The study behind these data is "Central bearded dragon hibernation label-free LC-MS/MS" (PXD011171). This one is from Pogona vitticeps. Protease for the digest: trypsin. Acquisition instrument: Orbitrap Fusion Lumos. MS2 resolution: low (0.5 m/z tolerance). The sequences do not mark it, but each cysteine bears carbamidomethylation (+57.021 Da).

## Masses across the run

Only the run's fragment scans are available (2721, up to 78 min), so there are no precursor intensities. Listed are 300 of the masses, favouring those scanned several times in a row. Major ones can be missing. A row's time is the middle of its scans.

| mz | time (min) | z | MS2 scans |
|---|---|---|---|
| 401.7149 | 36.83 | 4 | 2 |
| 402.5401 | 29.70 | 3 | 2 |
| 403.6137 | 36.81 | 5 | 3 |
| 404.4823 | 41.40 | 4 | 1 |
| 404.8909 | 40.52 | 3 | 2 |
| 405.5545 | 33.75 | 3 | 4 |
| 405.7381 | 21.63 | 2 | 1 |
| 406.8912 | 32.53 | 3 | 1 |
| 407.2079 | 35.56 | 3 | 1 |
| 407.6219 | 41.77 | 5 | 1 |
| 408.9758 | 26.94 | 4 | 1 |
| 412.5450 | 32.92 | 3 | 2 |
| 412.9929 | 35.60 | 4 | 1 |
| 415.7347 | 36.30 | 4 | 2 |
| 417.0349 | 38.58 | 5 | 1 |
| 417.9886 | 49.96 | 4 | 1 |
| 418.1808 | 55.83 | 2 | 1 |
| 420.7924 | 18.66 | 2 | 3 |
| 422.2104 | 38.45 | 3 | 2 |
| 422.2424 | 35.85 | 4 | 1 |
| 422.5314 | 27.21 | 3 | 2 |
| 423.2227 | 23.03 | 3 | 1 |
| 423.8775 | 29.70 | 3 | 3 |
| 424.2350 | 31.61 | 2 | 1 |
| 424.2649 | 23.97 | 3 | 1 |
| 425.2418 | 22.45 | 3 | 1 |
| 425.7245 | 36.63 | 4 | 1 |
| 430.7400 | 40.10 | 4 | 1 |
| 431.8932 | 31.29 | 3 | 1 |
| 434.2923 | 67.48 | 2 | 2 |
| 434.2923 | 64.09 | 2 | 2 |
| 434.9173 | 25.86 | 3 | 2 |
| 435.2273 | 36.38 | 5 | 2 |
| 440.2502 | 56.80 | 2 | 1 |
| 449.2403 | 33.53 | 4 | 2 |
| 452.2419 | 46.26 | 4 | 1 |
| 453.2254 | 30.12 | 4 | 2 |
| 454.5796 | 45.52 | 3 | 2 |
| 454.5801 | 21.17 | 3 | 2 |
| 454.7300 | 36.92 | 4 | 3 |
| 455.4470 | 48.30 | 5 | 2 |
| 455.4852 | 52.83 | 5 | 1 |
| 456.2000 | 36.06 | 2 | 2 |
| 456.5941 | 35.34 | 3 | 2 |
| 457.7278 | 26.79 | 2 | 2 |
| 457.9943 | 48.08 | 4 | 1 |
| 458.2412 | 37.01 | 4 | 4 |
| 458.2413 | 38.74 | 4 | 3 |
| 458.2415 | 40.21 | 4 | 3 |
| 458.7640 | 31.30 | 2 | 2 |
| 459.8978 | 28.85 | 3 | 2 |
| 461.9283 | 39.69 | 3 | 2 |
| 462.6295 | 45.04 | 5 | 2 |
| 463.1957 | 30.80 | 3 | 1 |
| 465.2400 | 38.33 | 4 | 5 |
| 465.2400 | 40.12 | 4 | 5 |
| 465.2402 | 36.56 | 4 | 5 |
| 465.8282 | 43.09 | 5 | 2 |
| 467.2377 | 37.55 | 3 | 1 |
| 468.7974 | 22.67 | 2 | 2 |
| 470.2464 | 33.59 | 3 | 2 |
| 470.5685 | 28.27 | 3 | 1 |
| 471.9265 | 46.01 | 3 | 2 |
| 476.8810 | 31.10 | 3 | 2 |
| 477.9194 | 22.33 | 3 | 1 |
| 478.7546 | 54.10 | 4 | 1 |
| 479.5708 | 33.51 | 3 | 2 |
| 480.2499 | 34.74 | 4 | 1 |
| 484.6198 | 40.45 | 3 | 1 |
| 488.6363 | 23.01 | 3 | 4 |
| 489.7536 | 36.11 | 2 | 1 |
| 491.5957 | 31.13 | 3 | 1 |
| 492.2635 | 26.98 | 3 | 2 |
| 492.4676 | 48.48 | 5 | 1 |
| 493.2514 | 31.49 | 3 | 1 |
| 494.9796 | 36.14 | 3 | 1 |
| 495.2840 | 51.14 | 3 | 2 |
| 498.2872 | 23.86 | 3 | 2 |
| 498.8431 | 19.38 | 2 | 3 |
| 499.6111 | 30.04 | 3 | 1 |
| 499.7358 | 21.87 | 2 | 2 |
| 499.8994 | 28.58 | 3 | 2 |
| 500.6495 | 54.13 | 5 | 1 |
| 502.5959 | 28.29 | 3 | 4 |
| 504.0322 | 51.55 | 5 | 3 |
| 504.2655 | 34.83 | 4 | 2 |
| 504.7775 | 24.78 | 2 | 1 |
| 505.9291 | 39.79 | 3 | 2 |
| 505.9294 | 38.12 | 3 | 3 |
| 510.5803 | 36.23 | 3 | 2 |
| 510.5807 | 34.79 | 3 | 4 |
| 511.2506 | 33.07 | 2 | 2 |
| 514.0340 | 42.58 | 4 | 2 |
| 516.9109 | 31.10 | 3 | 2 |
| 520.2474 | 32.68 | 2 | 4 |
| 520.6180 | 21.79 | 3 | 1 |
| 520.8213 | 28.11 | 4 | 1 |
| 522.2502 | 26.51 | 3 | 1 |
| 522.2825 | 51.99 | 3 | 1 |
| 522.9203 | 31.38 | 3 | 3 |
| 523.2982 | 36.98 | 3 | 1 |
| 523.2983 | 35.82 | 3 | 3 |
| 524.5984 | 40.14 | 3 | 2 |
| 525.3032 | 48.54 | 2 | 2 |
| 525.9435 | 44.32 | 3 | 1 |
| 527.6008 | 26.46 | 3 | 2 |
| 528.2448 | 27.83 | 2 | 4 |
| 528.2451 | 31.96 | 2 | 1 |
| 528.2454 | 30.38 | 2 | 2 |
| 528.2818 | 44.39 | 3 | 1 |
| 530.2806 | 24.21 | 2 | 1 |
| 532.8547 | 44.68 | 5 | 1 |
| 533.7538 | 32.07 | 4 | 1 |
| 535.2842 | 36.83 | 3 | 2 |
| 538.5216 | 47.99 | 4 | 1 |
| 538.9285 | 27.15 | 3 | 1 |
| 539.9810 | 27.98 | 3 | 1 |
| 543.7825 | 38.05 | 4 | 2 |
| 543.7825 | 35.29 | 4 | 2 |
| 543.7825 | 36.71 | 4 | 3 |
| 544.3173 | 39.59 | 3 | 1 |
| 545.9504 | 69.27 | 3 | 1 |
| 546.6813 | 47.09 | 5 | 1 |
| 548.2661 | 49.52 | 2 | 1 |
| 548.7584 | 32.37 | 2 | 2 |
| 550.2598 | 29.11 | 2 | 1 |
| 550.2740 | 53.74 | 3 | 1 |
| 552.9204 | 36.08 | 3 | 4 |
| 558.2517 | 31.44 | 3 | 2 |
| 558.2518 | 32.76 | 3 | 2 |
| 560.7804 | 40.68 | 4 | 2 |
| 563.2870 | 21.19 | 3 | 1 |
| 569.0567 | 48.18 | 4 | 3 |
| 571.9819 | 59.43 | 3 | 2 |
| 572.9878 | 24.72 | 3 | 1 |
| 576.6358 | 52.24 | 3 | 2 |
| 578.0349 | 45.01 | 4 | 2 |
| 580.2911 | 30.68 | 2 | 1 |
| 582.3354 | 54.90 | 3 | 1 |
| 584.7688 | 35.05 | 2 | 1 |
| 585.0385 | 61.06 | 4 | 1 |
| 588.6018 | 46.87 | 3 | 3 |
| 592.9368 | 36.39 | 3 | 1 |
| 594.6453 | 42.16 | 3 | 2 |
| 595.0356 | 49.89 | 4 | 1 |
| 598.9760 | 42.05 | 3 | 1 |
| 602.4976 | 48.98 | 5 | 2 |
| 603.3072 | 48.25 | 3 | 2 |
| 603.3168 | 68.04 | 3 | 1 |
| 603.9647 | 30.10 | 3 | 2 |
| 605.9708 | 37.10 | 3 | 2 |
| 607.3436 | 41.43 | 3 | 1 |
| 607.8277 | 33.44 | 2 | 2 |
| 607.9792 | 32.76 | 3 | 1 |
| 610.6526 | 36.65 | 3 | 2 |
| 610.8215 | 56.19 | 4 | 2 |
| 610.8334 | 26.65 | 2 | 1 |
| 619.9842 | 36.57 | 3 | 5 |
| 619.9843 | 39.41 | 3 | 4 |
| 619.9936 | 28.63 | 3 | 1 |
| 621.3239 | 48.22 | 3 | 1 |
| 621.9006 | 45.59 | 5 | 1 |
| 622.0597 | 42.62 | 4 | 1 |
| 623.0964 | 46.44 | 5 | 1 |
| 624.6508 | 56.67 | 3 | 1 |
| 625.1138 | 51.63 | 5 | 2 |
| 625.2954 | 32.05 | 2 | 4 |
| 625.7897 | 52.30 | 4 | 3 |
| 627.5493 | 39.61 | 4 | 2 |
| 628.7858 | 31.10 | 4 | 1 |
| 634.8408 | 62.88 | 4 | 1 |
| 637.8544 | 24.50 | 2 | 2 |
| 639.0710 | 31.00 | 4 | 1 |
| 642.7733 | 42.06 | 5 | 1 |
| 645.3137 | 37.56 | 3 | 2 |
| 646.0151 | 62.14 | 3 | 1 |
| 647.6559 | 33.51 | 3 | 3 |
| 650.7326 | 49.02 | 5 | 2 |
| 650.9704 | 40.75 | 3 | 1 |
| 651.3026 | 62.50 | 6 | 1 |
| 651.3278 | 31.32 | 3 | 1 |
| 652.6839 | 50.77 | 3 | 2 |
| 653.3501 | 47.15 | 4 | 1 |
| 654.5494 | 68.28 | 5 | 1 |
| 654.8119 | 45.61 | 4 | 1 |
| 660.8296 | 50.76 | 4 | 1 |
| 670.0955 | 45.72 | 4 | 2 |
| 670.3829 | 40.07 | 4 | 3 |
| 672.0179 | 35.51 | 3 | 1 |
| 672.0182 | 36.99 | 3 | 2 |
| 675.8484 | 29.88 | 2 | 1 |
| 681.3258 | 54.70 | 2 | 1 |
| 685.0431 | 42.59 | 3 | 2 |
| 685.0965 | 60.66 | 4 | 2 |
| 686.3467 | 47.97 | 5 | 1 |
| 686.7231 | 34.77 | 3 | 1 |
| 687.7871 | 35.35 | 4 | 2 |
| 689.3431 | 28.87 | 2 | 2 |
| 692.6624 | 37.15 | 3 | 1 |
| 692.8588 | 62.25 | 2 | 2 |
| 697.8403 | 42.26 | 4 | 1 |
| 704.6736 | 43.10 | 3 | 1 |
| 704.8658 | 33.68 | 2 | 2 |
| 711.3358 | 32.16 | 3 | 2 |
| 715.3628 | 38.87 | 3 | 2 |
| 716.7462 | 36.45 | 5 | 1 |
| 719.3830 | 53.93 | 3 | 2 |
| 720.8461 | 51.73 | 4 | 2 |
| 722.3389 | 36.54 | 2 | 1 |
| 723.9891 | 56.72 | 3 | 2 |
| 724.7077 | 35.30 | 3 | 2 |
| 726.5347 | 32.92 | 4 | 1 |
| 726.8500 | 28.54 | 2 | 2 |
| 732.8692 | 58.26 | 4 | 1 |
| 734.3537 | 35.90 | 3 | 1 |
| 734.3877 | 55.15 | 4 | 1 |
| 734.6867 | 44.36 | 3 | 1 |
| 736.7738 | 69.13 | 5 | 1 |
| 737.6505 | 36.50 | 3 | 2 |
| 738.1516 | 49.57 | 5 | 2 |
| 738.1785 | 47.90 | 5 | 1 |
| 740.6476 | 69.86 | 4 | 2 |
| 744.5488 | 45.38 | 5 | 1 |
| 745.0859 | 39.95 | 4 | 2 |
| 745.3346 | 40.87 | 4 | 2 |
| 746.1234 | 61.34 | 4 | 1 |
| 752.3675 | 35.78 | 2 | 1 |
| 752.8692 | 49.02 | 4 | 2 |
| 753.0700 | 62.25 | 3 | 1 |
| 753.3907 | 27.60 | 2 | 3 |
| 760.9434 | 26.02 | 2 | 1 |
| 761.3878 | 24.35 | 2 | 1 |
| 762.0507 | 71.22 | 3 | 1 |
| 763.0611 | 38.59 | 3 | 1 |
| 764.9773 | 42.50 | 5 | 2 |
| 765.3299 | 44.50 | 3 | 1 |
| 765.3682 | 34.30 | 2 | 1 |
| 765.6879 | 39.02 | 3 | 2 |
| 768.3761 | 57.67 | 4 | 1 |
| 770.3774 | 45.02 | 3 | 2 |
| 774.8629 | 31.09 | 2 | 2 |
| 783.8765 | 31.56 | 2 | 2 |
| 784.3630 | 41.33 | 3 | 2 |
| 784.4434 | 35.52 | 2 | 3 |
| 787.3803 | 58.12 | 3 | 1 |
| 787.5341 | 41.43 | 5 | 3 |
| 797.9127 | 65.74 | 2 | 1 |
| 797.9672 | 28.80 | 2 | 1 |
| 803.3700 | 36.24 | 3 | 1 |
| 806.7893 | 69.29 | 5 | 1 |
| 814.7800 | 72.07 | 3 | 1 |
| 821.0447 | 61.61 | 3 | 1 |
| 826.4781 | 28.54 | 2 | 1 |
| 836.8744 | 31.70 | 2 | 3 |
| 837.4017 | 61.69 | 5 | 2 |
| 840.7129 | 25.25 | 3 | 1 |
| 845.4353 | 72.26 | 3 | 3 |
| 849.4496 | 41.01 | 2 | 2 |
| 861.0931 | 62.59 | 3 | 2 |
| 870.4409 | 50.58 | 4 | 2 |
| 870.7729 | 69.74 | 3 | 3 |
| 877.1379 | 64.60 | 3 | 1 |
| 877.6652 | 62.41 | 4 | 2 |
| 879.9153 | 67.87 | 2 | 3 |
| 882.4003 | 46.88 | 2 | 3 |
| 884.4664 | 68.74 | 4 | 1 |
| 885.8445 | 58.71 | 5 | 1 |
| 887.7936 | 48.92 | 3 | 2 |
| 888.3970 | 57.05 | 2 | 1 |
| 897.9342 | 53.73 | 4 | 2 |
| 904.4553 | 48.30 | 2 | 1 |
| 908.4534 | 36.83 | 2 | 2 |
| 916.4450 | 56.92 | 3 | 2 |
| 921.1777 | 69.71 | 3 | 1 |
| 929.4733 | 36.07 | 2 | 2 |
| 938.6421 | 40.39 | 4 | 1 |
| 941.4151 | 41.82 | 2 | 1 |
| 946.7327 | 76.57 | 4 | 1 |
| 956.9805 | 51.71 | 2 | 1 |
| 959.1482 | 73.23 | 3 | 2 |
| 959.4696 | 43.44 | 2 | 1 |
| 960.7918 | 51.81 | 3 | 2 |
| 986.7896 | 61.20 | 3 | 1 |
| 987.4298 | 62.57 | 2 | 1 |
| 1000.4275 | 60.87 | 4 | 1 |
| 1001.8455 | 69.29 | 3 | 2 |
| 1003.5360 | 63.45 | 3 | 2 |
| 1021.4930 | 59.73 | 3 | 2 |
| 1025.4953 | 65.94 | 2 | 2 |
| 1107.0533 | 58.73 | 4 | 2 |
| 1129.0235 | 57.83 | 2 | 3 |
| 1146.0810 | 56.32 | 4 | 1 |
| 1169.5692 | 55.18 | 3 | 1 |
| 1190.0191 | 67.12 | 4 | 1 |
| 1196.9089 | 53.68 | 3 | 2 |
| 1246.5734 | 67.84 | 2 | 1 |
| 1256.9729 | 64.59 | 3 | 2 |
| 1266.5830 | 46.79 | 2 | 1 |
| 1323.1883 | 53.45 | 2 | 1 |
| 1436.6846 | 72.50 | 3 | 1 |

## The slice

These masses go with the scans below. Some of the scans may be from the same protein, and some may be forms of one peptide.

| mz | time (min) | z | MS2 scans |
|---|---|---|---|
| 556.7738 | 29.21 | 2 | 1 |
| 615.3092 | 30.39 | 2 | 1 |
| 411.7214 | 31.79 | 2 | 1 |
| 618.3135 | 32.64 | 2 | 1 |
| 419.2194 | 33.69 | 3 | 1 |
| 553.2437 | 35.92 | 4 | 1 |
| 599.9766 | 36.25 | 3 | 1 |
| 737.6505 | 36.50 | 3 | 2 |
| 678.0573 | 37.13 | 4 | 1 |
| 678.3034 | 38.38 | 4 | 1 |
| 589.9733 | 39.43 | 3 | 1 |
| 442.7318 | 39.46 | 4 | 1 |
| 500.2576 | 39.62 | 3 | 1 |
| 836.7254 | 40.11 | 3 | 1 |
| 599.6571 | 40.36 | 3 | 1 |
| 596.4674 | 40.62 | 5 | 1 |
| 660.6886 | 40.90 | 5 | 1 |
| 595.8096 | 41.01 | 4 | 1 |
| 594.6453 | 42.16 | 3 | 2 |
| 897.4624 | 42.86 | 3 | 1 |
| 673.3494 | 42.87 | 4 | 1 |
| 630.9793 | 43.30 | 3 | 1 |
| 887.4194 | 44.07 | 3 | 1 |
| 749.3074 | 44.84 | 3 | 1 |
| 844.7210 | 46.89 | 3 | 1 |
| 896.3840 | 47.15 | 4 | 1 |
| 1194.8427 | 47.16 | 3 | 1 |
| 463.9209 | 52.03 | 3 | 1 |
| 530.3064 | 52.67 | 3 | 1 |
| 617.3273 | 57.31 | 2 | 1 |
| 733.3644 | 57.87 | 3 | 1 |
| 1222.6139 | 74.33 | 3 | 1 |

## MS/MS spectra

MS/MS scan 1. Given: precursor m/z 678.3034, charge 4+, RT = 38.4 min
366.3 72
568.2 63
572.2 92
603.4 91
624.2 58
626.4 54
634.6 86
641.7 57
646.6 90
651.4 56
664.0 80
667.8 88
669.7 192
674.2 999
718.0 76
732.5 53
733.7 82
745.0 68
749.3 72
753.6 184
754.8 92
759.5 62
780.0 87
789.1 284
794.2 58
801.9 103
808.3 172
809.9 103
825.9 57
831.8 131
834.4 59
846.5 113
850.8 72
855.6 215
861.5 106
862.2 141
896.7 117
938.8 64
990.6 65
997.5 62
Rank 1: CGACGKTVYHAEEIQCN[Deamidated]GRSFHK - 90%
Protein: Cysteine and glycine-rich protein 3 (CSRP3, A0A6J0SQ70)
Peak annotations:
y6^2 366.3
y7 846.5
y12^2 753.6
y14^3 572.2
y20^3 808.3
b8 834.4
b9 997.5
b11^2 603.4
b12^2 667.8
b13^2 732.5
b17^2 990.6
b21^3 809.9
b22^3 855.6
b14-H2O^2 or y13-H2O^2 780.0
y13^2 or b14^2 789.1

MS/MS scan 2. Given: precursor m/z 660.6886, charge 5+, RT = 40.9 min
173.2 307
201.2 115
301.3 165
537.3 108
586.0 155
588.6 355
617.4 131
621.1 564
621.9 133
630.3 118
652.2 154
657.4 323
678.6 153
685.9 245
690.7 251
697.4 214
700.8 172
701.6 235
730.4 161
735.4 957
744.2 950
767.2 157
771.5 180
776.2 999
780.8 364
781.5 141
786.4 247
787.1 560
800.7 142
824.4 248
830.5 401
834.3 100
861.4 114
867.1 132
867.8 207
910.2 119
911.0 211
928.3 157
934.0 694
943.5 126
Rank 1: TVYHAEEIQCNGRSFHKTCFHCMACR - 99%
Protein: Cysteine and glycine-rich protein 3 (CSRP3, A0A6J0SQ70)
Peak annotations:
y4 537.3
y5 697.4
y6 834.3
y10^2 685.9
y16^3 690.7
y19^3 824.4
y22^3 934.0
b2 201.2
b6 701.6
b7 830.5
b8 943.5
a2 173.2
prec-H2O^5 657.4

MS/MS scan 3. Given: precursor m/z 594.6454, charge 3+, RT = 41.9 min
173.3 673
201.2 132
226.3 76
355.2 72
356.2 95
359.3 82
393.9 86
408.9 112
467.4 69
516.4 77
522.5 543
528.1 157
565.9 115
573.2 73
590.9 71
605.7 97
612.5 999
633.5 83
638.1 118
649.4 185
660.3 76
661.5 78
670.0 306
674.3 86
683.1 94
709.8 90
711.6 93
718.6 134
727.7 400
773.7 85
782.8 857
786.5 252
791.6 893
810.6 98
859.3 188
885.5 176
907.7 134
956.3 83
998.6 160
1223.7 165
Rank 1: SLQDDPKLVHSMNVAK - 50%; SIQDDPKLVHSMNVAK - 50%
Leucine and isoleucine cannot be told apart here.
Protein: Nebulin isoform X1 (NEB, A0ABM5F1Q5)
Peak annotations for the first candidate:
y6 649.4
y7 786.5
y7^2 393.9
y8 885.5
y9 998.6
y11 1223.7
y11^2 612.5
y11^3 408.9
y12^2 670.0
y13^2 727.7
y14^2 791.6
y14^3 528.1
y15^3 565.9
b2 201.2
b14^2 782.8
b14^3 522.5
y13-H2O^2 718.6
a2 173.3

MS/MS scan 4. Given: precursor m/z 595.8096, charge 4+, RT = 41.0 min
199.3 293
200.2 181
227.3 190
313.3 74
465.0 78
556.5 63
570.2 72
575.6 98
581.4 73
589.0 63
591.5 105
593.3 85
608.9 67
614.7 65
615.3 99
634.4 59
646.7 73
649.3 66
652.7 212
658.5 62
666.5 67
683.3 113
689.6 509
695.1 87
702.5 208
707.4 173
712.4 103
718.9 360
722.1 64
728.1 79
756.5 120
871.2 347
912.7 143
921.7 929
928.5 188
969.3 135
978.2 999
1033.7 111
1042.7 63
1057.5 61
Rank 1: ILAQITGTEHMKEPEPDNTKK - 99%
Protein: PDZ and LIM domain protein 5 isoform X1 (PDLIM5, A0ABM5GK33)
Peak annotations:
y6 702.5
y8 928.5
y8^2 465.0
y9 1057.5
y10^2 593.3
y15^2 871.2
y16^2 921.7
y16^3 614.7
y17^2 978.2
y17^3 652.7
y18^3 695.1
y19^3 718.9
y20^3 756.5
b2 227.3
y16-H2O^2 912.7
y17-H2O^2 969.3
a2 199.3
prec-H2O^4 591.5

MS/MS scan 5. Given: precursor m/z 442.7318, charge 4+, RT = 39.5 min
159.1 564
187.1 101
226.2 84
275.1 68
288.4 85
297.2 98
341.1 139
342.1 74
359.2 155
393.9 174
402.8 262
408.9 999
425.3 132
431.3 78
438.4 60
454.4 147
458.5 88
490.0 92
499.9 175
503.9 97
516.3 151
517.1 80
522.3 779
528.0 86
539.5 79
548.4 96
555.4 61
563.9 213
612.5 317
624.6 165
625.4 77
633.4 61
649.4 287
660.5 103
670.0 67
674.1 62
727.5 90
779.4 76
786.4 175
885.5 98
Rank 1: SVQDDPKIVHSMNVAK - 99%
Protein: Nebulin isoform X1 (NEB, A0ABM5F1Q5)
Peak annotations:
y4 431.3
y6 649.4
y7 786.4
y7^2 393.9
y8 885.5
y9^2 499.9
y10^2 563.9
y11^2 612.5
y11^3 408.9
y13^2 727.5
b2 187.1
b3-H2O 297.2
b12-H2O^2 660.5
a2 159.1
y14^3 or b5-NH3 528.0
prec-H2O^4 438.4

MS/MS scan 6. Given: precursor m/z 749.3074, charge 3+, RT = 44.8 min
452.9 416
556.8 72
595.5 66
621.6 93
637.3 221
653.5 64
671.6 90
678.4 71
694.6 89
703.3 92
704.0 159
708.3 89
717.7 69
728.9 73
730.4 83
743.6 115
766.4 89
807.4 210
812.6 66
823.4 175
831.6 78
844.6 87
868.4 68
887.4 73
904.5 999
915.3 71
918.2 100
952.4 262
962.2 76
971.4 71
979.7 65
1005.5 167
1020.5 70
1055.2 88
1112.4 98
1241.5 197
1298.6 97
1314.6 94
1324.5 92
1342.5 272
Rank 1: YCRDIDECETPGICMNGR - 99%
Protein: Fibrillin-1 isoform X1 (FBN1, A0ABM5EYF8)
Peak annotations:
y5 637.3
y7 807.4
y8 904.5
y8^2 452.9
y9 1005.5
y16^2 962.2
b5 708.3
b6 823.4
b7 952.4
b8 1112.4
b8^2 556.8
b9 1241.5
b9^2 621.6
b10 1342.5
b10^2 671.6
y8-NH3 887.4
y12-H2O^2 703.3
b10-H2O 1324.5
prec-H2O^3 743.6

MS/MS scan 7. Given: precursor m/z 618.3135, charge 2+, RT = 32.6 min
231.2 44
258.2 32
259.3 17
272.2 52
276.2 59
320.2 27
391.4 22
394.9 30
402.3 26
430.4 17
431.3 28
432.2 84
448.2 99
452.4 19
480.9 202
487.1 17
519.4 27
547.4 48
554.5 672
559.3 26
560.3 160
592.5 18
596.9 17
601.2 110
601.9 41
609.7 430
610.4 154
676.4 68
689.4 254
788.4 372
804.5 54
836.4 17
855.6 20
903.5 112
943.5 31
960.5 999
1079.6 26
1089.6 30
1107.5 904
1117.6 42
Rank 1: KFGDVEKCPR - 99%
Protein: Cysteine and glycine-rich protein 3 (CSRP3, A0A6J0SQ70)
Peak annotations:
y2 272.2
y3 432.2
y4 560.3
y5 689.4
y6 788.4
y6^2 394.9
y7 903.5
y8 960.5
y8^2 480.9
y9 1107.5
y9^2 554.5
b2 276.2
b4 448.2
b5 547.4
b6 676.4
b7 804.5
y8-NH3 943.5
y9-H2O 1089.6
b2-H2O 258.2
b4-NH3 431.3
a5 519.4
prec-H2O^2 609.7

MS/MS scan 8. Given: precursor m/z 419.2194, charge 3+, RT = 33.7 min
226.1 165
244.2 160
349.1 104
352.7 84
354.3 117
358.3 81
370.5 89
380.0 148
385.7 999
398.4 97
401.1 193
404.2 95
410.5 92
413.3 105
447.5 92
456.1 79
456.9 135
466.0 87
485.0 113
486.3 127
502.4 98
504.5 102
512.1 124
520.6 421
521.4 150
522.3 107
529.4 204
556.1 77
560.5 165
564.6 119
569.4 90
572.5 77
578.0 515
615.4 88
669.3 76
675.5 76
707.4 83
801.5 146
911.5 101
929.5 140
Rank 1: TPQQWEKNPK - 99%
Protein: BolA-like protein 1 (BOLA1, A0A6J0TZN9)
Peak annotations:
y2 244.2
y3 358.3
y4 486.3
y5 615.4
y6 801.5
y6^2 401.1
y7 929.5
y8^2 529.4
y9^2 578.0
y2-H2O 226.1
y7-H2O^2 456.1
b6^2 or y9^3 385.7
prec-H2O^3 413.3

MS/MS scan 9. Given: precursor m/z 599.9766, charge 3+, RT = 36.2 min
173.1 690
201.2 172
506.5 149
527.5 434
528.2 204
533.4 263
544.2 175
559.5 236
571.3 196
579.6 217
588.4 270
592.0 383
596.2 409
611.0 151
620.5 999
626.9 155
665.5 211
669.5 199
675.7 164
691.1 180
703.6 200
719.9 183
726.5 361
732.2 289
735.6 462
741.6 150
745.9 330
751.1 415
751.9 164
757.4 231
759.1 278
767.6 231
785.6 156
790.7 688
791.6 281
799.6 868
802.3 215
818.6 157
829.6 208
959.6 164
Rank 1: SLQDDPKLVHSM[Oxidation]NVAK - 50%; SIQDDPKLVHSM[Oxidation]NVAK - 50%
Leucine and isoleucine cannot be told apart here.
Protein: Nebulin isoform X1 (NEB, A0ABM5F1Q5)
Peak annotations for the first candidate:
y6 665.5
y7 802.3
y11^2 620.5
y13^2 735.6
y14^2 799.6
b2 201.2
b5 559.5
b11^2 611.0
b13^2 741.6
b7-NH3 767.6
a2 173.1
y14-H2O^2 or b14^2 790.7

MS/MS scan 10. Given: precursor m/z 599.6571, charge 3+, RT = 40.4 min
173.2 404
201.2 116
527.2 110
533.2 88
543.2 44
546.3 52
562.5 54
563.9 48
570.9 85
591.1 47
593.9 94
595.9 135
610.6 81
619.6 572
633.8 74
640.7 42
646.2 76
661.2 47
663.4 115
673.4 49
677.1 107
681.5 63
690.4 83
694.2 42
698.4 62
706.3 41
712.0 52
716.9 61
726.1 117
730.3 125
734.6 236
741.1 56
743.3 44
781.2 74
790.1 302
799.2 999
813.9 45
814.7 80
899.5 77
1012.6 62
Rank 1: SIEDDPKLVHSMKVAK - 99%
Protein: Nebulin isoform X1 (NEB, A0ABM5F1Q5)
Peak annotations:
y6 663.4
y8 899.5
y9 1012.6
y11^2 619.6
y13^2 734.6
y14^2 799.2
y14^3 533.2
b2 201.2
b13^2 741.1
y11-H2O^2 610.6
a2 173.2
y10^2 or y15^3 570.9
y12^2 or b12^2 677.1
y14-H2O^2 or b14^2 790.1
prec-H2O^3 593.9

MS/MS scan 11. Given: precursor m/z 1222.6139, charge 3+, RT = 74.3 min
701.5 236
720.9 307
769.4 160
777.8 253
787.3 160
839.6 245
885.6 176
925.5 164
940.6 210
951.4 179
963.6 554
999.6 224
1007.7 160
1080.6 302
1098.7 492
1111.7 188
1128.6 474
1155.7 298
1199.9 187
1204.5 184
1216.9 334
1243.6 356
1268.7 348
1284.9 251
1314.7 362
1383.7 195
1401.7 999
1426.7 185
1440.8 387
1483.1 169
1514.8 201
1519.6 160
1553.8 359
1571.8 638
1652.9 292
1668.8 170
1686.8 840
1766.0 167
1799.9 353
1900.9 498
Rank 1: LSDGGKAANANVGIGDIVLTIDGISADGMTHLEAQNK - 99%
Protein: PDZ and LIM domain protein 5 isoform X1 (PDLIM5, A0ABM5GK33)
Peak annotations:
y7 839.6
y8 940.6
y10 1128.6
y11 1243.6
y12 1314.7
y13 1401.7
y13^2 701.5
y14 1514.8
y15 1571.8
y16 1686.8
y17 1799.9
y18 1900.9
y19^2 1007.7
y23^2 1199.9
y25^2 1284.9
y28^2 1426.7
y30^2 1519.6
b10 885.6
b11 999.6
b12 1098.7
b13 1155.7
b14 1268.7
b16 1440.8
b16^2 720.9
b17 1553.8
b18 1652.9
b19 1766.0
b31^2 1483.1
y13-H2O 1383.7
y16-H2O 1668.8
b12-H2O 1080.6
b20-H2O^2 or b20-NH3^2 925.5
prec-H2O^3 1216.9

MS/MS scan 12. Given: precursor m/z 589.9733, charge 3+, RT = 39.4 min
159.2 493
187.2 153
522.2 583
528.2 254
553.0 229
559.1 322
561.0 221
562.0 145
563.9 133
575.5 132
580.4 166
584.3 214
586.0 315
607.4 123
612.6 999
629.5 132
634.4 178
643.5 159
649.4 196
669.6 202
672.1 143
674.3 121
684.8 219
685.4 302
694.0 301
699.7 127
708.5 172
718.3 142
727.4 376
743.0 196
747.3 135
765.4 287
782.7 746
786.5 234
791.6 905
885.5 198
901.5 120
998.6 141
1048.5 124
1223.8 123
Same neutral mass as scan 5, at another charge and at about the same time. Shared peaks include scan 5's b2, y6, y7, y8, y10^2, y11^2 and y13^2.
Rank 1: SVQDDPKIVHSMNVAK - 99%
Protein: Nebulin isoform X1 (NEB, A0ABM5F1Q5)
Peak annotations:
y6 649.4
y7 786.5
y8 885.5
y9 998.6
y10^2 563.9
y11 1223.8
y11^2 612.6
y13^2 727.4
y14^2 791.6
b2 187.2
b12^2 669.6
y14-H2O^2 782.7
a2 159.2
b5-NH3 or y14^3 528.2
prec-H2O^3 584.3

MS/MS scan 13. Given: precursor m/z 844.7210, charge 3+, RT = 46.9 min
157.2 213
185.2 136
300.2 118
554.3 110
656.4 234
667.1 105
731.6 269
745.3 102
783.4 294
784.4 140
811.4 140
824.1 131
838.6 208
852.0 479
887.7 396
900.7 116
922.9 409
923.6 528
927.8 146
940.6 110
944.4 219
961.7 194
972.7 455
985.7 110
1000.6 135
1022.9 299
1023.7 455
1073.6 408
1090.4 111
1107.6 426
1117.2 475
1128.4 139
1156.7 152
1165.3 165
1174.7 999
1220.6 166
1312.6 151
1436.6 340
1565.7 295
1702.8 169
Rank 1: ALDSTTVAAHESEIYCKTCYGR - 99%
Protein: Cysteine and glycine-rich protein 3 (CSRP3, A0A6J0SQ70)
Peak annotations:
y5 656.4
y6 784.4
y7 944.4
y8 1107.6
y8^2 554.3
y9 1220.6
y11 1436.6
y12 1565.7
y12^2 783.4
y13 1702.8
y13^2 852.0
y14^2 887.7
y15^2 922.9
y16^2 972.7
y17^2 1022.9
y18^2 1073.6
y19^2 1117.2
y19^3 745.3
y20^2 1174.7
b2 185.2
b3 300.2
b13 1312.6
a2 157.2

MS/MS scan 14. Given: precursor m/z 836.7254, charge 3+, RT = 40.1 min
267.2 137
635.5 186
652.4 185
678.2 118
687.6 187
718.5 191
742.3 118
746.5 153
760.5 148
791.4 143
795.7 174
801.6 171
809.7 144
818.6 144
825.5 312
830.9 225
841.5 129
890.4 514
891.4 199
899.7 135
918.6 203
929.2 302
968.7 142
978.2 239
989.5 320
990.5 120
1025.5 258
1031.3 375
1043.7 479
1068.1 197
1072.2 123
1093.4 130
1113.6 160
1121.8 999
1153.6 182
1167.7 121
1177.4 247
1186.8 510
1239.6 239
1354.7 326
Rank 1: HQ[Deamidated]GVMVGMGQKDSYVGDEAQSKR - 45%; HQGVMVGMGQ[Deamidated]KDSYVGDEAQSKR - 30%
Same sequence; the site is what is uncertain.
Protein: Actin, alpha skeletal muscle (ACTA1, A0A6J0T852), if the peptide is right
Peak annotations for the first candidate:
y6 718.5
y8 890.4
y9 989.5
y11 1239.6
y12 1354.7
y12^2 678.2
y18^2 978.2
y18^3 652.4
y19^2 1043.7
y20^2 1093.4
y21^2 1121.8
y22^3 791.4
b2 267.2
b8 841.5
b12^2 635.5
b14^2 760.5
b22^2 1167.7
y15-H2O^2 825.5
y13^2 or y21-H2O^3 742.3
prec-H2O^3 830.9
y8 13C 891.4
y9 13C 990.5

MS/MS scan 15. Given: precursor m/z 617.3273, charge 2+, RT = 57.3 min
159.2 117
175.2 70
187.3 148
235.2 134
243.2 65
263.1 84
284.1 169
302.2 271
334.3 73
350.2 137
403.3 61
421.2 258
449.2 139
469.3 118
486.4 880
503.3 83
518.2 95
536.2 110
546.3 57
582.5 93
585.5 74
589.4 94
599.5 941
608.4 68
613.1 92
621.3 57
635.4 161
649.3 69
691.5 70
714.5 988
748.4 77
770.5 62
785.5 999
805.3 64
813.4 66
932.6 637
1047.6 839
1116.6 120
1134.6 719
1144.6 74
Rank 1: VSDFADIPTLR - 99%
Protein: Mimecan (OGN, A0A6J0UNM0)
Peak annotations:
y1 175.2
y4 486.4
y5 599.5
y6 714.5
y7 785.5
y8 932.6
y9 1047.6
y10 1134.6
b2 187.3
b3 302.2
b4 449.2
b6 635.4
b7 748.4
y4-NH3 469.3
y5-NH3 582.5
y10-H2O 1116.6
b3-H2O 284.1
b5-NH3 503.3
a2 159.2
a4 421.2
prec-H2O^2 608.4

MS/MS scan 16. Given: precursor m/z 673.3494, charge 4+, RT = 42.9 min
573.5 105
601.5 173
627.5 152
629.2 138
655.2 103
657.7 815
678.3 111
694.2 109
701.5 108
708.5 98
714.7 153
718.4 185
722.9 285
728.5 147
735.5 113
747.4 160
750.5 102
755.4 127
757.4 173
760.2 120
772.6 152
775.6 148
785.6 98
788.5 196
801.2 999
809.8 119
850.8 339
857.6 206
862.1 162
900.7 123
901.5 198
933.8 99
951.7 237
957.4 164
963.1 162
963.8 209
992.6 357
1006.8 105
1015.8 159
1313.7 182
Rank 1: SSSVATQQTTVSSIPSHPSIAGKTYR - 90%
Protein: Nebulin isoform X1 (NEB, A0ABM5F1Q5)
Peak annotations:
y9 992.6
y12 1313.7
y12^2 657.7
y14^2 757.4
y15^2 801.2
y16^2 850.8
y17^2 901.5
y18^2 951.7
y19^2 1015.8
y6-NH3 678.3
b16-H2O^2 772.6

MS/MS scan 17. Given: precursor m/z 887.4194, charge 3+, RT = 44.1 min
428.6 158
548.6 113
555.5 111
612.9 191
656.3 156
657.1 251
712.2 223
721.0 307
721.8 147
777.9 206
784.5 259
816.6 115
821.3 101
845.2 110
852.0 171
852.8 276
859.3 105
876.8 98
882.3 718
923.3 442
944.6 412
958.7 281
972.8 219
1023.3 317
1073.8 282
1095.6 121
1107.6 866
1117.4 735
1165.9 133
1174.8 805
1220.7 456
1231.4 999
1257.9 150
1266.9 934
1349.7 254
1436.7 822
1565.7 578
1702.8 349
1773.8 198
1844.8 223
Relative to scan 13, the neutral mass is about 128.10 Da heavier. The peaks in common include that scan's y13, y13^2, y15^2, y16^2, y17^2, y18^2, y19^2 and y20^2. Moved by the same mass: that scan's b3 to 428.6 (b4 here).
Rank 1: KALDSTTVAAHESEIYCKTCYGR - 99%
Protein: Cysteine and glycine-rich protein 3 (CSRP3, A0A6J0SQ70)
Peak annotations:
y4 555.5
y5 656.3
y6 784.5
y7 944.6
y8 1107.6
y9 1220.7
y10 1349.7
y11 1436.7
y12 1565.7
y13 1702.8
y13^2 852.0
y14 1773.8
y15 1844.8
y15^2 923.3
y16^2 972.8
y17^2 1023.3
y18^2 1073.8
y19^2 1117.4
y20^2 1174.8
y21^2 1231.4
y21^3 821.3
y22^2 1266.9
b4 428.6
b8 816.6
b10 958.7
b11 1095.6
b11^2 548.6
b12^2 612.9
b14^2 721.0
b16^2 859.3
y22-H2O^2 1257.9

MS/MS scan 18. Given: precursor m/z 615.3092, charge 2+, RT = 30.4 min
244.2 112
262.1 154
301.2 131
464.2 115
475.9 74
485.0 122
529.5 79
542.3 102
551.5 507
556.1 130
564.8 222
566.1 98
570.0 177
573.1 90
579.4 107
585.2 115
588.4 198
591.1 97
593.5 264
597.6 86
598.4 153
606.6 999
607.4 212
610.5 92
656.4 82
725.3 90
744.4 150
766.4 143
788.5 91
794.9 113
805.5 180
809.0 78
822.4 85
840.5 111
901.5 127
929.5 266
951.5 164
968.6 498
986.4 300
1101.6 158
Rank 1: TCYGRKYGPK - 99%
Protein: Cysteine and glycine-rich protein 3 (CSRP3, A0A6J0SQ70)
Peak annotations:
y2 244.2
y3 301.2
y4 464.2
y7 805.5
y8 968.6
y9^2 564.8
b2 262.1
b6 766.4
b7 929.5
b8 986.4
b9^2 542.3
y8-NH3 951.5
y8-H2O^2 475.9
a7 901.5
prec-H2O^2 606.6

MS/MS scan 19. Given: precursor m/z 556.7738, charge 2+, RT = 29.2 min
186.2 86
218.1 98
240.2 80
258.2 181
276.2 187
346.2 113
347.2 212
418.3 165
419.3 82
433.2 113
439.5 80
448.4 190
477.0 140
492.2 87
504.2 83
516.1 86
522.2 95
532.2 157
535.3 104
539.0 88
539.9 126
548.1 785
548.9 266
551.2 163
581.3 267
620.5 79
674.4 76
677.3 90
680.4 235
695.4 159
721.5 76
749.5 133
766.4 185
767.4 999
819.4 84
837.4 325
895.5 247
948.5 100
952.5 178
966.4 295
Rank 1: CGKSVYAAEK - 99%
Protein: Cysteine and glycine-rich protein 3 (CSRP3, A0A6J0SQ70)
Peak annotations:
y2 276.2
y3 347.2
y4 418.3
y5 581.3
y6 680.4
y7 767.4
y8 895.5
y8^2 448.4
y9 952.5
y9^2 477.0
b2 218.1
b3 346.2
b4 433.2
b5 532.2
b6 695.4
b7 766.4
b8 837.4
b9 966.4
y2-H2O 258.2
b6-H2O 677.3
b8-H2O 819.4
b9-H2O 948.5
y7-H2O or b7-NH3 749.5
prec-H2O^2 548.1

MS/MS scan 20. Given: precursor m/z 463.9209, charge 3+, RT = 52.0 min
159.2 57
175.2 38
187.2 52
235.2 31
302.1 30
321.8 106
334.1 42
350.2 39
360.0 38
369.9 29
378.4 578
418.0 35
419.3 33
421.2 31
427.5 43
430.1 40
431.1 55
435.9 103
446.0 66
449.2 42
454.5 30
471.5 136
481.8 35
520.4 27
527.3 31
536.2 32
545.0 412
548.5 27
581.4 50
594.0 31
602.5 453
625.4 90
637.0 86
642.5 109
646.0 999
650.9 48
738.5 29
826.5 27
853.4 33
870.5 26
Relative to scan 15, the neutral mass is about 156.10 Da heavier. Shared peaks include scan 15's b2, b3, b4 and y1. Moved by the same mass: scan 15's y4 to 642.5 (y5 here), y6 to 870.5 (y7 here).
Rank 1: VSDFADIPTLRR - 99%
Protein: Mimecan (OGN, A0A6J0UNM0)
Peak annotations:
y1 175.2
y5 642.5
y5^2 321.8
y6^2 378.4
y7 870.5
y7^2 435.9
y8^2 471.5
y9^2 545.0
y10^2 602.5
y11^2 646.0
b2 187.2
b3 302.1
b4 449.2
y4-H2O 527.3
y5-NH3 625.4
y6-NH3 738.5
y11-H2O^2 637.0
a2 159.2

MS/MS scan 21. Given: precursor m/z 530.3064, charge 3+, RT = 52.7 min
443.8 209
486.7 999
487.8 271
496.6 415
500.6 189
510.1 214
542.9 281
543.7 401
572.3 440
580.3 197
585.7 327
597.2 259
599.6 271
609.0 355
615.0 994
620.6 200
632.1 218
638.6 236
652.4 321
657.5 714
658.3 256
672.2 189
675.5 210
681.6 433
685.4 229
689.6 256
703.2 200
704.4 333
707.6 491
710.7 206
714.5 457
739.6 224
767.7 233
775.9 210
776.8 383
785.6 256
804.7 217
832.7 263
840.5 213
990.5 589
Against scan 15, this peptide measures about 355.26 Da heavier. Shared peaks include scan 15's y6 and y7. Moved by the same mass: that scan's b3 to 657.5 (b6 here), b6 to 990.5 (b9 here).
Rank 1: KVKVSDFADIPTLR - 99%
Protein: Mimecan (OGN, A0A6J0UNM0)
Peak annotations:
y6 714.5
y7 785.6
y12^2 681.6
b6 657.5
b9 990.5
b6 13C 658.3

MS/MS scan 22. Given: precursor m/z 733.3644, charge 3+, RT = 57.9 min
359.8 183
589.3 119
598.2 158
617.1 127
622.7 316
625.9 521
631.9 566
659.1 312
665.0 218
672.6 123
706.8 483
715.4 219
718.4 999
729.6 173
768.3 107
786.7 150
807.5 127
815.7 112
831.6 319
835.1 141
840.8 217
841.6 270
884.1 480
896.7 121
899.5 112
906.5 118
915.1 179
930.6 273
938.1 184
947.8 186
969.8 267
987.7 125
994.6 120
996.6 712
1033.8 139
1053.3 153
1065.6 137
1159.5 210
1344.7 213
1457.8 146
Rank 1: MEGNPVILGKYPNAYMCLK - 99%
Protein: Mimecan (OGN, A0A6J0UNM0)
Peak annotations:
y7 899.5
y8 996.6
y9 1159.5
y11 1344.7
y12 1457.8
y12^2 729.6
y15^2 884.1
y17^2 969.8
y6-NH3 768.3
b15-H2O^2 815.7

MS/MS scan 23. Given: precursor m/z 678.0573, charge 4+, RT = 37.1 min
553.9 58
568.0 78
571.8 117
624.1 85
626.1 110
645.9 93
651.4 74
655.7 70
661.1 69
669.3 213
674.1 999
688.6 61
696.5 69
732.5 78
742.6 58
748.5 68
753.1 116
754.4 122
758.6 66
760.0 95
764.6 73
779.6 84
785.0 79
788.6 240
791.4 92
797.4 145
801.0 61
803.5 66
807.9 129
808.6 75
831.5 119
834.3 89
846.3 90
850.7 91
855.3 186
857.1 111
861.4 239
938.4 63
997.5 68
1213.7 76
Compared with scan 1, this peptide measures about 0.98 Da lighter. Shared peaks include that scan's b8, b9, b13^2, b22^3, y14^3 and y20^3.
Rank 1: CGACGKTVYHAEEIQCNGRSFHK - 99%
Protein: Cysteine and glycine-rich protein 3 (CSRP3, A0A6J0SQ70)
Peak annotations:
y10^2 624.1
y11^2 688.6
y12^2 753.1
y13^2 788.6
y14^2 857.1
y14^3 571.8
y15^2 938.4
y15^3 626.1
y20^3 807.9
y21^3 831.5
y22^3 850.7
b8 834.3
b9 997.5
b13^2 732.5
b21^2 1213.7
b22^3 855.3

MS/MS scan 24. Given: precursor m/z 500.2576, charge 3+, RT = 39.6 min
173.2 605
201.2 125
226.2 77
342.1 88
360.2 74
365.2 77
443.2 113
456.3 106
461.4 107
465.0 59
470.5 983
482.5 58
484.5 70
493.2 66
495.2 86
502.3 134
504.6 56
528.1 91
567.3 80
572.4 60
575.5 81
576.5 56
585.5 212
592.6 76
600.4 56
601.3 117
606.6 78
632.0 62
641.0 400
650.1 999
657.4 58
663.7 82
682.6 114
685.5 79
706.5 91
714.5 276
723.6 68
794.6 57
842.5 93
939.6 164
Compared with scan 10, the neutral mass is about 298.20 Da lighter. The peaks in common include that scan's b2. Shifted by that mass, divided by the ion's charge: scan 10's y6 to 365.2 (y3 here), y8 to 601.3 (y5 here), y9 to 714.5 (y6 here), y11^2 to 470.5 (y8^2 here), y13^2 to 585.5 (y10^2 here).
Rank 1: SIEDDPKLVHSMK - 99%
Protein: Nebulin isoform X1 (NEB, A0ABM5F1Q5)
Peak annotations:
y3 365.2
y4 502.3
y5 601.3
y6 714.5
y7 842.5
y8 939.6
y8^2 470.5
y9^2 528.1
y10^2 585.5
y11^2 650.1
y12^2 706.5
b2 201.2
b6 657.4
y8-H2O^2 461.4
y11-H2O^2 641.0
a2 173.2

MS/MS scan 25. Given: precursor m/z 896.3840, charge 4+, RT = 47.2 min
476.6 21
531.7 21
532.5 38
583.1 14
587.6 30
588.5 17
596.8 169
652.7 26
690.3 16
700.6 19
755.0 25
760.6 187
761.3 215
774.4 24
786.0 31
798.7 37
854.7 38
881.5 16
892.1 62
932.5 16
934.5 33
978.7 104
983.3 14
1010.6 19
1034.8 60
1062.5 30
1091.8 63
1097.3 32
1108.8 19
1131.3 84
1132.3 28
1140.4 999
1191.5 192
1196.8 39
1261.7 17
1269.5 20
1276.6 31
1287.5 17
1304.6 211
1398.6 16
Rank 1: CVDRNECQEIPNICSHGDCIDREGGYICR - 99%
Protein: Fibrillin-1 isoform X1 (FBN1, A0ABM5EYF8)
Peak annotations:
y8 1010.6
y13^2 786.0
y14^2 854.7
y17^2 1034.8
y18^2 1091.8
y19^2 1140.4
y19^3 760.6
y20^2 1196.8
b6 774.4
b7 934.5
b8 1062.5
b9 1191.5
b10 1304.6
a10 1276.6
prec-H2O^4 892.1

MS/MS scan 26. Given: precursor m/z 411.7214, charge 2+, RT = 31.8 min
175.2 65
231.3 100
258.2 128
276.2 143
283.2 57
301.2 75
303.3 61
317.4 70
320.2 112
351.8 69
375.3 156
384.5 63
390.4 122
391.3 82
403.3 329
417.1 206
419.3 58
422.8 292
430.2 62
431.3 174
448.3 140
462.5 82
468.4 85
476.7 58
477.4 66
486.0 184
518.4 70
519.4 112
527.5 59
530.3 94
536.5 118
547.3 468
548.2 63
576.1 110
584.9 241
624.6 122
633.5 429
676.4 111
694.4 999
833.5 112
Relative to scan 7, this peptide measures about 413.18 Da lighter. Recurring here: scan 7's b4 and b6. Moved by the same mass: scan 7's y6 to 375.3 (y3 here), y8 to 547.3 (y5 here), y9 to 694.4 (y6 here).
Rank 1: KFGDVEK - 95%
Protein: Cysteine and glycine-rich protein 3 (CSRP3, A0A6J0SQ70)
Peak annotations:
y3 375.3
y5 547.3
y6 694.4
b4 448.3
b6 676.4
b4-H2O 430.2
b4-NH3 431.3
a5 519.4
b2-H2O or y2-H2O 258.2
y2 or b2 276.2
b5-NH3 or y5-NH3 530.3
y5 13C 548.2

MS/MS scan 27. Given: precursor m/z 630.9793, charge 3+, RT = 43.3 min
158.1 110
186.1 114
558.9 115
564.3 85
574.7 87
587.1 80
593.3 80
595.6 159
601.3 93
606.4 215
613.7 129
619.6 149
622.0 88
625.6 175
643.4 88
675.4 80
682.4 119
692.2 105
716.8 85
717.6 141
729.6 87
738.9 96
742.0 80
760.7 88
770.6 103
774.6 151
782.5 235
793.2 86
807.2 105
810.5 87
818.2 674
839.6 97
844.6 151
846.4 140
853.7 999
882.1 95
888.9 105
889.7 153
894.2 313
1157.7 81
Rank 1: NAASDFQYKKDYELAK - 90%
Protein: Nebulin isoform X1 (NEB, A0ABM5F1Q5)
Peak annotations:
y9 1157.7
y10^2 643.4
y12^2 774.6
y13^2 818.2
y14^2 853.7
y15^2 888.9
y15^3 593.3
b2 186.1
b14^3 558.9
y14-H2O^2 844.6
y15-H2O^3 587.1
a2 158.1
b6 or y5-NH3 606.4
y11^2 or b12^2 716.8

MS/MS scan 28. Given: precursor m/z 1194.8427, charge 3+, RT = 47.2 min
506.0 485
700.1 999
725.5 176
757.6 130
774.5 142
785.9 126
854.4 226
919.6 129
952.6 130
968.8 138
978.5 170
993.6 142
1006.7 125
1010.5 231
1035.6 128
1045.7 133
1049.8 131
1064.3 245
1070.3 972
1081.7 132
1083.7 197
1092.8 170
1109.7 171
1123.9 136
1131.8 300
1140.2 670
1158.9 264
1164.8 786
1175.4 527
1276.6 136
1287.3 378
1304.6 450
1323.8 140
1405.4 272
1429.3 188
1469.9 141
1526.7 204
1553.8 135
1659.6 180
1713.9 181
Same neutral mass as scan 25, in a different charge state and at about the same time. The peaks in common include that scan's b6, b10, y8, y13^2 and y19^2.
Rank 1: CVDRNECQEIPNICSHGDCIDREGGYICR - 90%
Protein: Fibrillin-1 isoform X1 (FBN1, A0ABM5EYF8)
Peak annotations:
y6 725.5
y7 854.4
y8 1010.5
y8^2 506.0
y11^2 700.1
y12^2 757.6
y13^2 785.9
y19^2 1140.2
y23^2 1405.4
y24^2 1469.9
y25^2 1526.7
y26^3 1070.3
b6 774.5
b10 1304.6
b17^2 1035.6
b21^2 1287.3
y13-NH3 1553.8
a10 1276.6

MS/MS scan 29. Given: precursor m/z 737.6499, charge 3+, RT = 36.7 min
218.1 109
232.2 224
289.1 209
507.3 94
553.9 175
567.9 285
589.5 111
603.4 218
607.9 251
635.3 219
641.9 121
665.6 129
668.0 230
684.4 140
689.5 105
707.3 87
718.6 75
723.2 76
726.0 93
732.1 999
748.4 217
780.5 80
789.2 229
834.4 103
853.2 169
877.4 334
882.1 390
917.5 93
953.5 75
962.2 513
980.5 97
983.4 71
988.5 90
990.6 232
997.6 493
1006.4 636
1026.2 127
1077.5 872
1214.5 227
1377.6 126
Relative to scan 1, the neutral mass is about 499.26 Da lighter. The peaks in common include that scan's b8, b11^2, b12^2 and b17^2. Moved by the same mass, divided by the ion's charge: scan 1's y20^3 to 641.9 (y16^3 here).
Rank 1: CGACGKTVYHAEEIQCN[Deamidated]GR - 99%
Protein: Cysteine and glycine-rich protein 3 (CSRP3, A0A6J0SQ70)
Peak annotations:
y2 232.2
y4 507.3
y5 635.3
y6 748.4
y7 877.4
y8 1006.4
y9 1077.5
y10 1214.5
y10^2 607.9
y11 1377.6
y11^2 689.5
y15^2 882.1
y16^2 962.2
y16^3 641.9
y17^2 997.6
y17^3 665.6
y18^2 1026.2
y18^3 684.4
b2 218.1
b3 289.1
b8 834.4
b10^2 567.9
b11^2 603.4
b12^2 668.0
b17^2 990.6
b13-H2O^2 723.2
a7 707.3
b14^2 or y13^2 789.2
b15^2 or y14^2 853.2
y17-H2O^2 or y8-H2O 988.5

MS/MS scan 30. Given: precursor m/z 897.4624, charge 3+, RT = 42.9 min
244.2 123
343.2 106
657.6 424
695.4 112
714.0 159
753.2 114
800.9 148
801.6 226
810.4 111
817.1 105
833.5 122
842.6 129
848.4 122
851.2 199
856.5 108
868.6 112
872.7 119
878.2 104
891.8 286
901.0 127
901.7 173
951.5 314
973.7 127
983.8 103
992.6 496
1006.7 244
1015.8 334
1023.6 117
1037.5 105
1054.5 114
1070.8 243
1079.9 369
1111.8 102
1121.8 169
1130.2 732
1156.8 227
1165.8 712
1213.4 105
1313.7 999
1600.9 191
The same neutral mass as scan 16, in a different charge state and at about the same time. The peaks in common include scan 16's y9, y12, y12^2, y15^2, y17^2, y18^2 and y19^2.
Rank 1: SSSVATQQTTVSSIPSHPSIAGKTYR - 90%
Protein: Nebulin isoform X1 (NEB, A0ABM5F1Q5)
Peak annotations:
y6 695.4
y9 992.6
y12 1313.7
y12^2 657.6
y13^2 714.0
y15 1600.9
y15^2 800.9
y17^2 901.0
y18^2 951.5
y19^2 1015.8
y20^2 1079.9
y21^2 1130.2
y22^2 1165.8
y25^3 868.6
y19-H2O^2 1006.7
y20-H2O^2 1070.8
y22-H2O^2 1156.8
b3-H2O 244.2
b4-H2O 343.2
prec-H2O^3 891.8

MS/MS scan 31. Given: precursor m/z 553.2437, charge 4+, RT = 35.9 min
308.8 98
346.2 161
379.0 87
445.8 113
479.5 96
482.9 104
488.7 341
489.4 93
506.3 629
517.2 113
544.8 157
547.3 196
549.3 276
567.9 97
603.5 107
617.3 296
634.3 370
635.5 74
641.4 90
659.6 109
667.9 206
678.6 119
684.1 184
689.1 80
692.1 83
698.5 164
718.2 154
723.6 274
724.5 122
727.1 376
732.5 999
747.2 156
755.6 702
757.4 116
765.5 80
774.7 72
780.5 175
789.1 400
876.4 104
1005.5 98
Compared with scan 29, the neutral mass is about 0.98 Da lighter. Recurring here: that scan's b10^2, b11^2, b12^2, y11^2, y16^3 and y18^3.
Rank 1: CGACGKTVYHAEEIQCNGR - 99%
Protein: Cysteine and glycine-rich protein 3 (CSRP3, A0A6J0SQ70)
Peak annotations:
y3 346.2
y4 506.3
y7 876.4
y8 1005.5
y11^2 689.1
y16^3 641.4
y18^3 684.1
b10^2 567.9
b11^2 603.5
b12^2 667.9
b13^2 732.5
b13^3 488.7
b6-NH3 or y5-NH3 617.3
y5 or b6 634.3
y13^2 or b14^2 789.1

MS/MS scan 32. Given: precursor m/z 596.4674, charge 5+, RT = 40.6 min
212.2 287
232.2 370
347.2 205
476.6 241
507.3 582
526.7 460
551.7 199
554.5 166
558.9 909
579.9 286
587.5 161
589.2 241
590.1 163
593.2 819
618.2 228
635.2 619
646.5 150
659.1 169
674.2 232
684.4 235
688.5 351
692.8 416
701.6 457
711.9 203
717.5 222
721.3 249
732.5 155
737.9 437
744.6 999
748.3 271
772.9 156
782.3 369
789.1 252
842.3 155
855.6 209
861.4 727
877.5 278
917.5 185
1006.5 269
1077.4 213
Relative to scan 29, the neutral mass is about 767.37 Da heavier. Shared peaks include scan 29's y2, y4, y5, y6, y7, y8, y9 and y18^3.
Rank 1: PNWGGGAKCGACGKTVYHAEEIQCN[Deamidated]GR - 98%
Protein: Cysteine and glycine-rich protein 3 (CSRP3, A0A6J0SQ70)
Peak annotations:
y2 232.2
y3 347.2
y4 507.3
y5 635.2
y6 748.3
y7 877.5
y8 1006.5
y9 1077.4
y13^3 526.7
y18^3 684.4
y19^3 737.9
y23^3 842.3
y24^3 861.4
b2 212.2
b17^3 589.2
b21^3 744.6
b22^3 782.3
y5-NH3 618.2
b14^2 or b20^3 701.6
prec-H2O^5 593.2

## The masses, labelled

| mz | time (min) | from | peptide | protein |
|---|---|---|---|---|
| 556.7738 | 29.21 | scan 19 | CGKSVYAAEK | CSRP3 |
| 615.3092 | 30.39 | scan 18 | TCYGRKYGPK | CSRP3 |
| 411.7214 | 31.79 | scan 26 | KFGDVEK | CSRP3 |
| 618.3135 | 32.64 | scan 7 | KFGDVEKCPR | CSRP3 |
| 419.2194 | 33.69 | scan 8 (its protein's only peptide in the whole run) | TPQQWEKNPK | BOLA1 (rests on one peptide) |
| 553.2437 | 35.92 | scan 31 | CGACGKTVYHAEEIQCNGR | CSRP3 |
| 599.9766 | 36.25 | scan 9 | SLQDDPKLVHSM[Oxidation]NVAK (I or L uncertain) | NEB |
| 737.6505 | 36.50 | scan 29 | CGACGKTVYHAEEIQCN[Deamidated]GR | CSRP3 |
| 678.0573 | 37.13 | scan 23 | CGACGKTVYHAEEIQCNGRSFHK | CSRP3 |
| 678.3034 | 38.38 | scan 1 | CGACGKTVYHAEEIQCN[Deamidated]GRSFHK | CSRP3 |
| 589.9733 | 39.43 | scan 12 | SVQDDPKIVHSMNVAK | NEB |
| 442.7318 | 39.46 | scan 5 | SVQDDPKIVHSMNVAK | NEB |
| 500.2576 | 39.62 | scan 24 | SIEDDPKLVHSMK | NEB |
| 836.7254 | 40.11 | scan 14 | HQ[Deamidated]GVMVGMGQKDSYVGDEAQSKR (only a guess) | ACTA1, if the peptide is right |
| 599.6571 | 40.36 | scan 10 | SIEDDPKLVHSMKVAK | NEB |
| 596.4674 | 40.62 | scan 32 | PNWGGGAKCGACGKTVYHAEEIQCN[Deamidated]GR | CSRP3 |
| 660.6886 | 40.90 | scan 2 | TVYHAEEIQCNGRSFHKTCFHCMACR | CSRP3 |
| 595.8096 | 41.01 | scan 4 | ILAQITGTEHMKEPEPDNTKK | PDLIM5 |
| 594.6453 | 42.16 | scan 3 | SLQDDPKLVHSMNVAK (I or L uncertain) | NEB |
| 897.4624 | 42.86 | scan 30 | SSSVATQQTTVSSIPSHPSIAGKTYR | NEB |
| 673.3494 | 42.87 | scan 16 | SSSVATQQTTVSSIPSHPSIAGKTYR | NEB |
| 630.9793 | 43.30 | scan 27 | NAASDFQYKKDYELAK | NEB |
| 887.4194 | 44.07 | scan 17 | KALDSTTVAAHESEIYCKTCYGR | CSRP3 |
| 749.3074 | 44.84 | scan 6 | YCRDIDECETPGICMNGR | FBN1 |
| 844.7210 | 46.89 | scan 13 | ALDSTTVAAHESEIYCKTCYGR | CSRP3 |
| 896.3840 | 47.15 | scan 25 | CVDRNECQEIPNICSHGDCIDREGGYICR | FBN1 |
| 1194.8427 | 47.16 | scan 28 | CVDRNECQEIPNICSHGDCIDREGGYICR | FBN1 |
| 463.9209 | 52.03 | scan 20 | VSDFADIPTLRR | OGN |
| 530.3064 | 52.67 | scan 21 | KVKVSDFADIPTLR | OGN |
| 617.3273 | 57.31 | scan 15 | VSDFADIPTLR | OGN |
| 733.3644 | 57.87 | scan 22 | MEGNPVILGKYPNAYMCLK | OGN |
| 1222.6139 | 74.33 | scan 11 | LSDGGKAANANVGIGDIVLTIDGISADGMTHLEAQNK | PDLIM5 |

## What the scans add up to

- Scans 1, 2, 7, 13, 17, 18, 19, 23, 26, 29, 31 and 32: 10 peptides of Cysteine and glycine-rich protein 3 (CSRP3, A0A6J0SQ70). These scans cover residues 2-69 and 114-133 of its 194 residues.
- Scans 3, 5, 9, 10, 12, 16, 24, 27 and 30: 6 peptides of Nebulin isoform X1 (NEB, A0ABM5F1Q5). These scans cover residues 1077-1092, 1344-1359, 3049-3064, 3292-3307 and 7204-7229 of its 7282 residues.
- Scans 4 and 11: 2 peptides of PDZ and LIM domain protein 5 isoform X1 (PDLIM5, A0ABM5GK33). These scans cover residues 33-69 and 303-323 of its 899 residues.
- Scans 6, 25 and 28: 2 peptides of Fibrillin-1 isoform X1 (FBN1, A0ABM5EYF8). These scans cover residues 659-676 and 1896-1924 of its 2921 residues.
- Scans 15, 20, 21 and 22: 4 peptides of Mimecan (OGN, A0A6J0UNM0). These scans cover residues 141-155 and 281-299 of its 307 residues.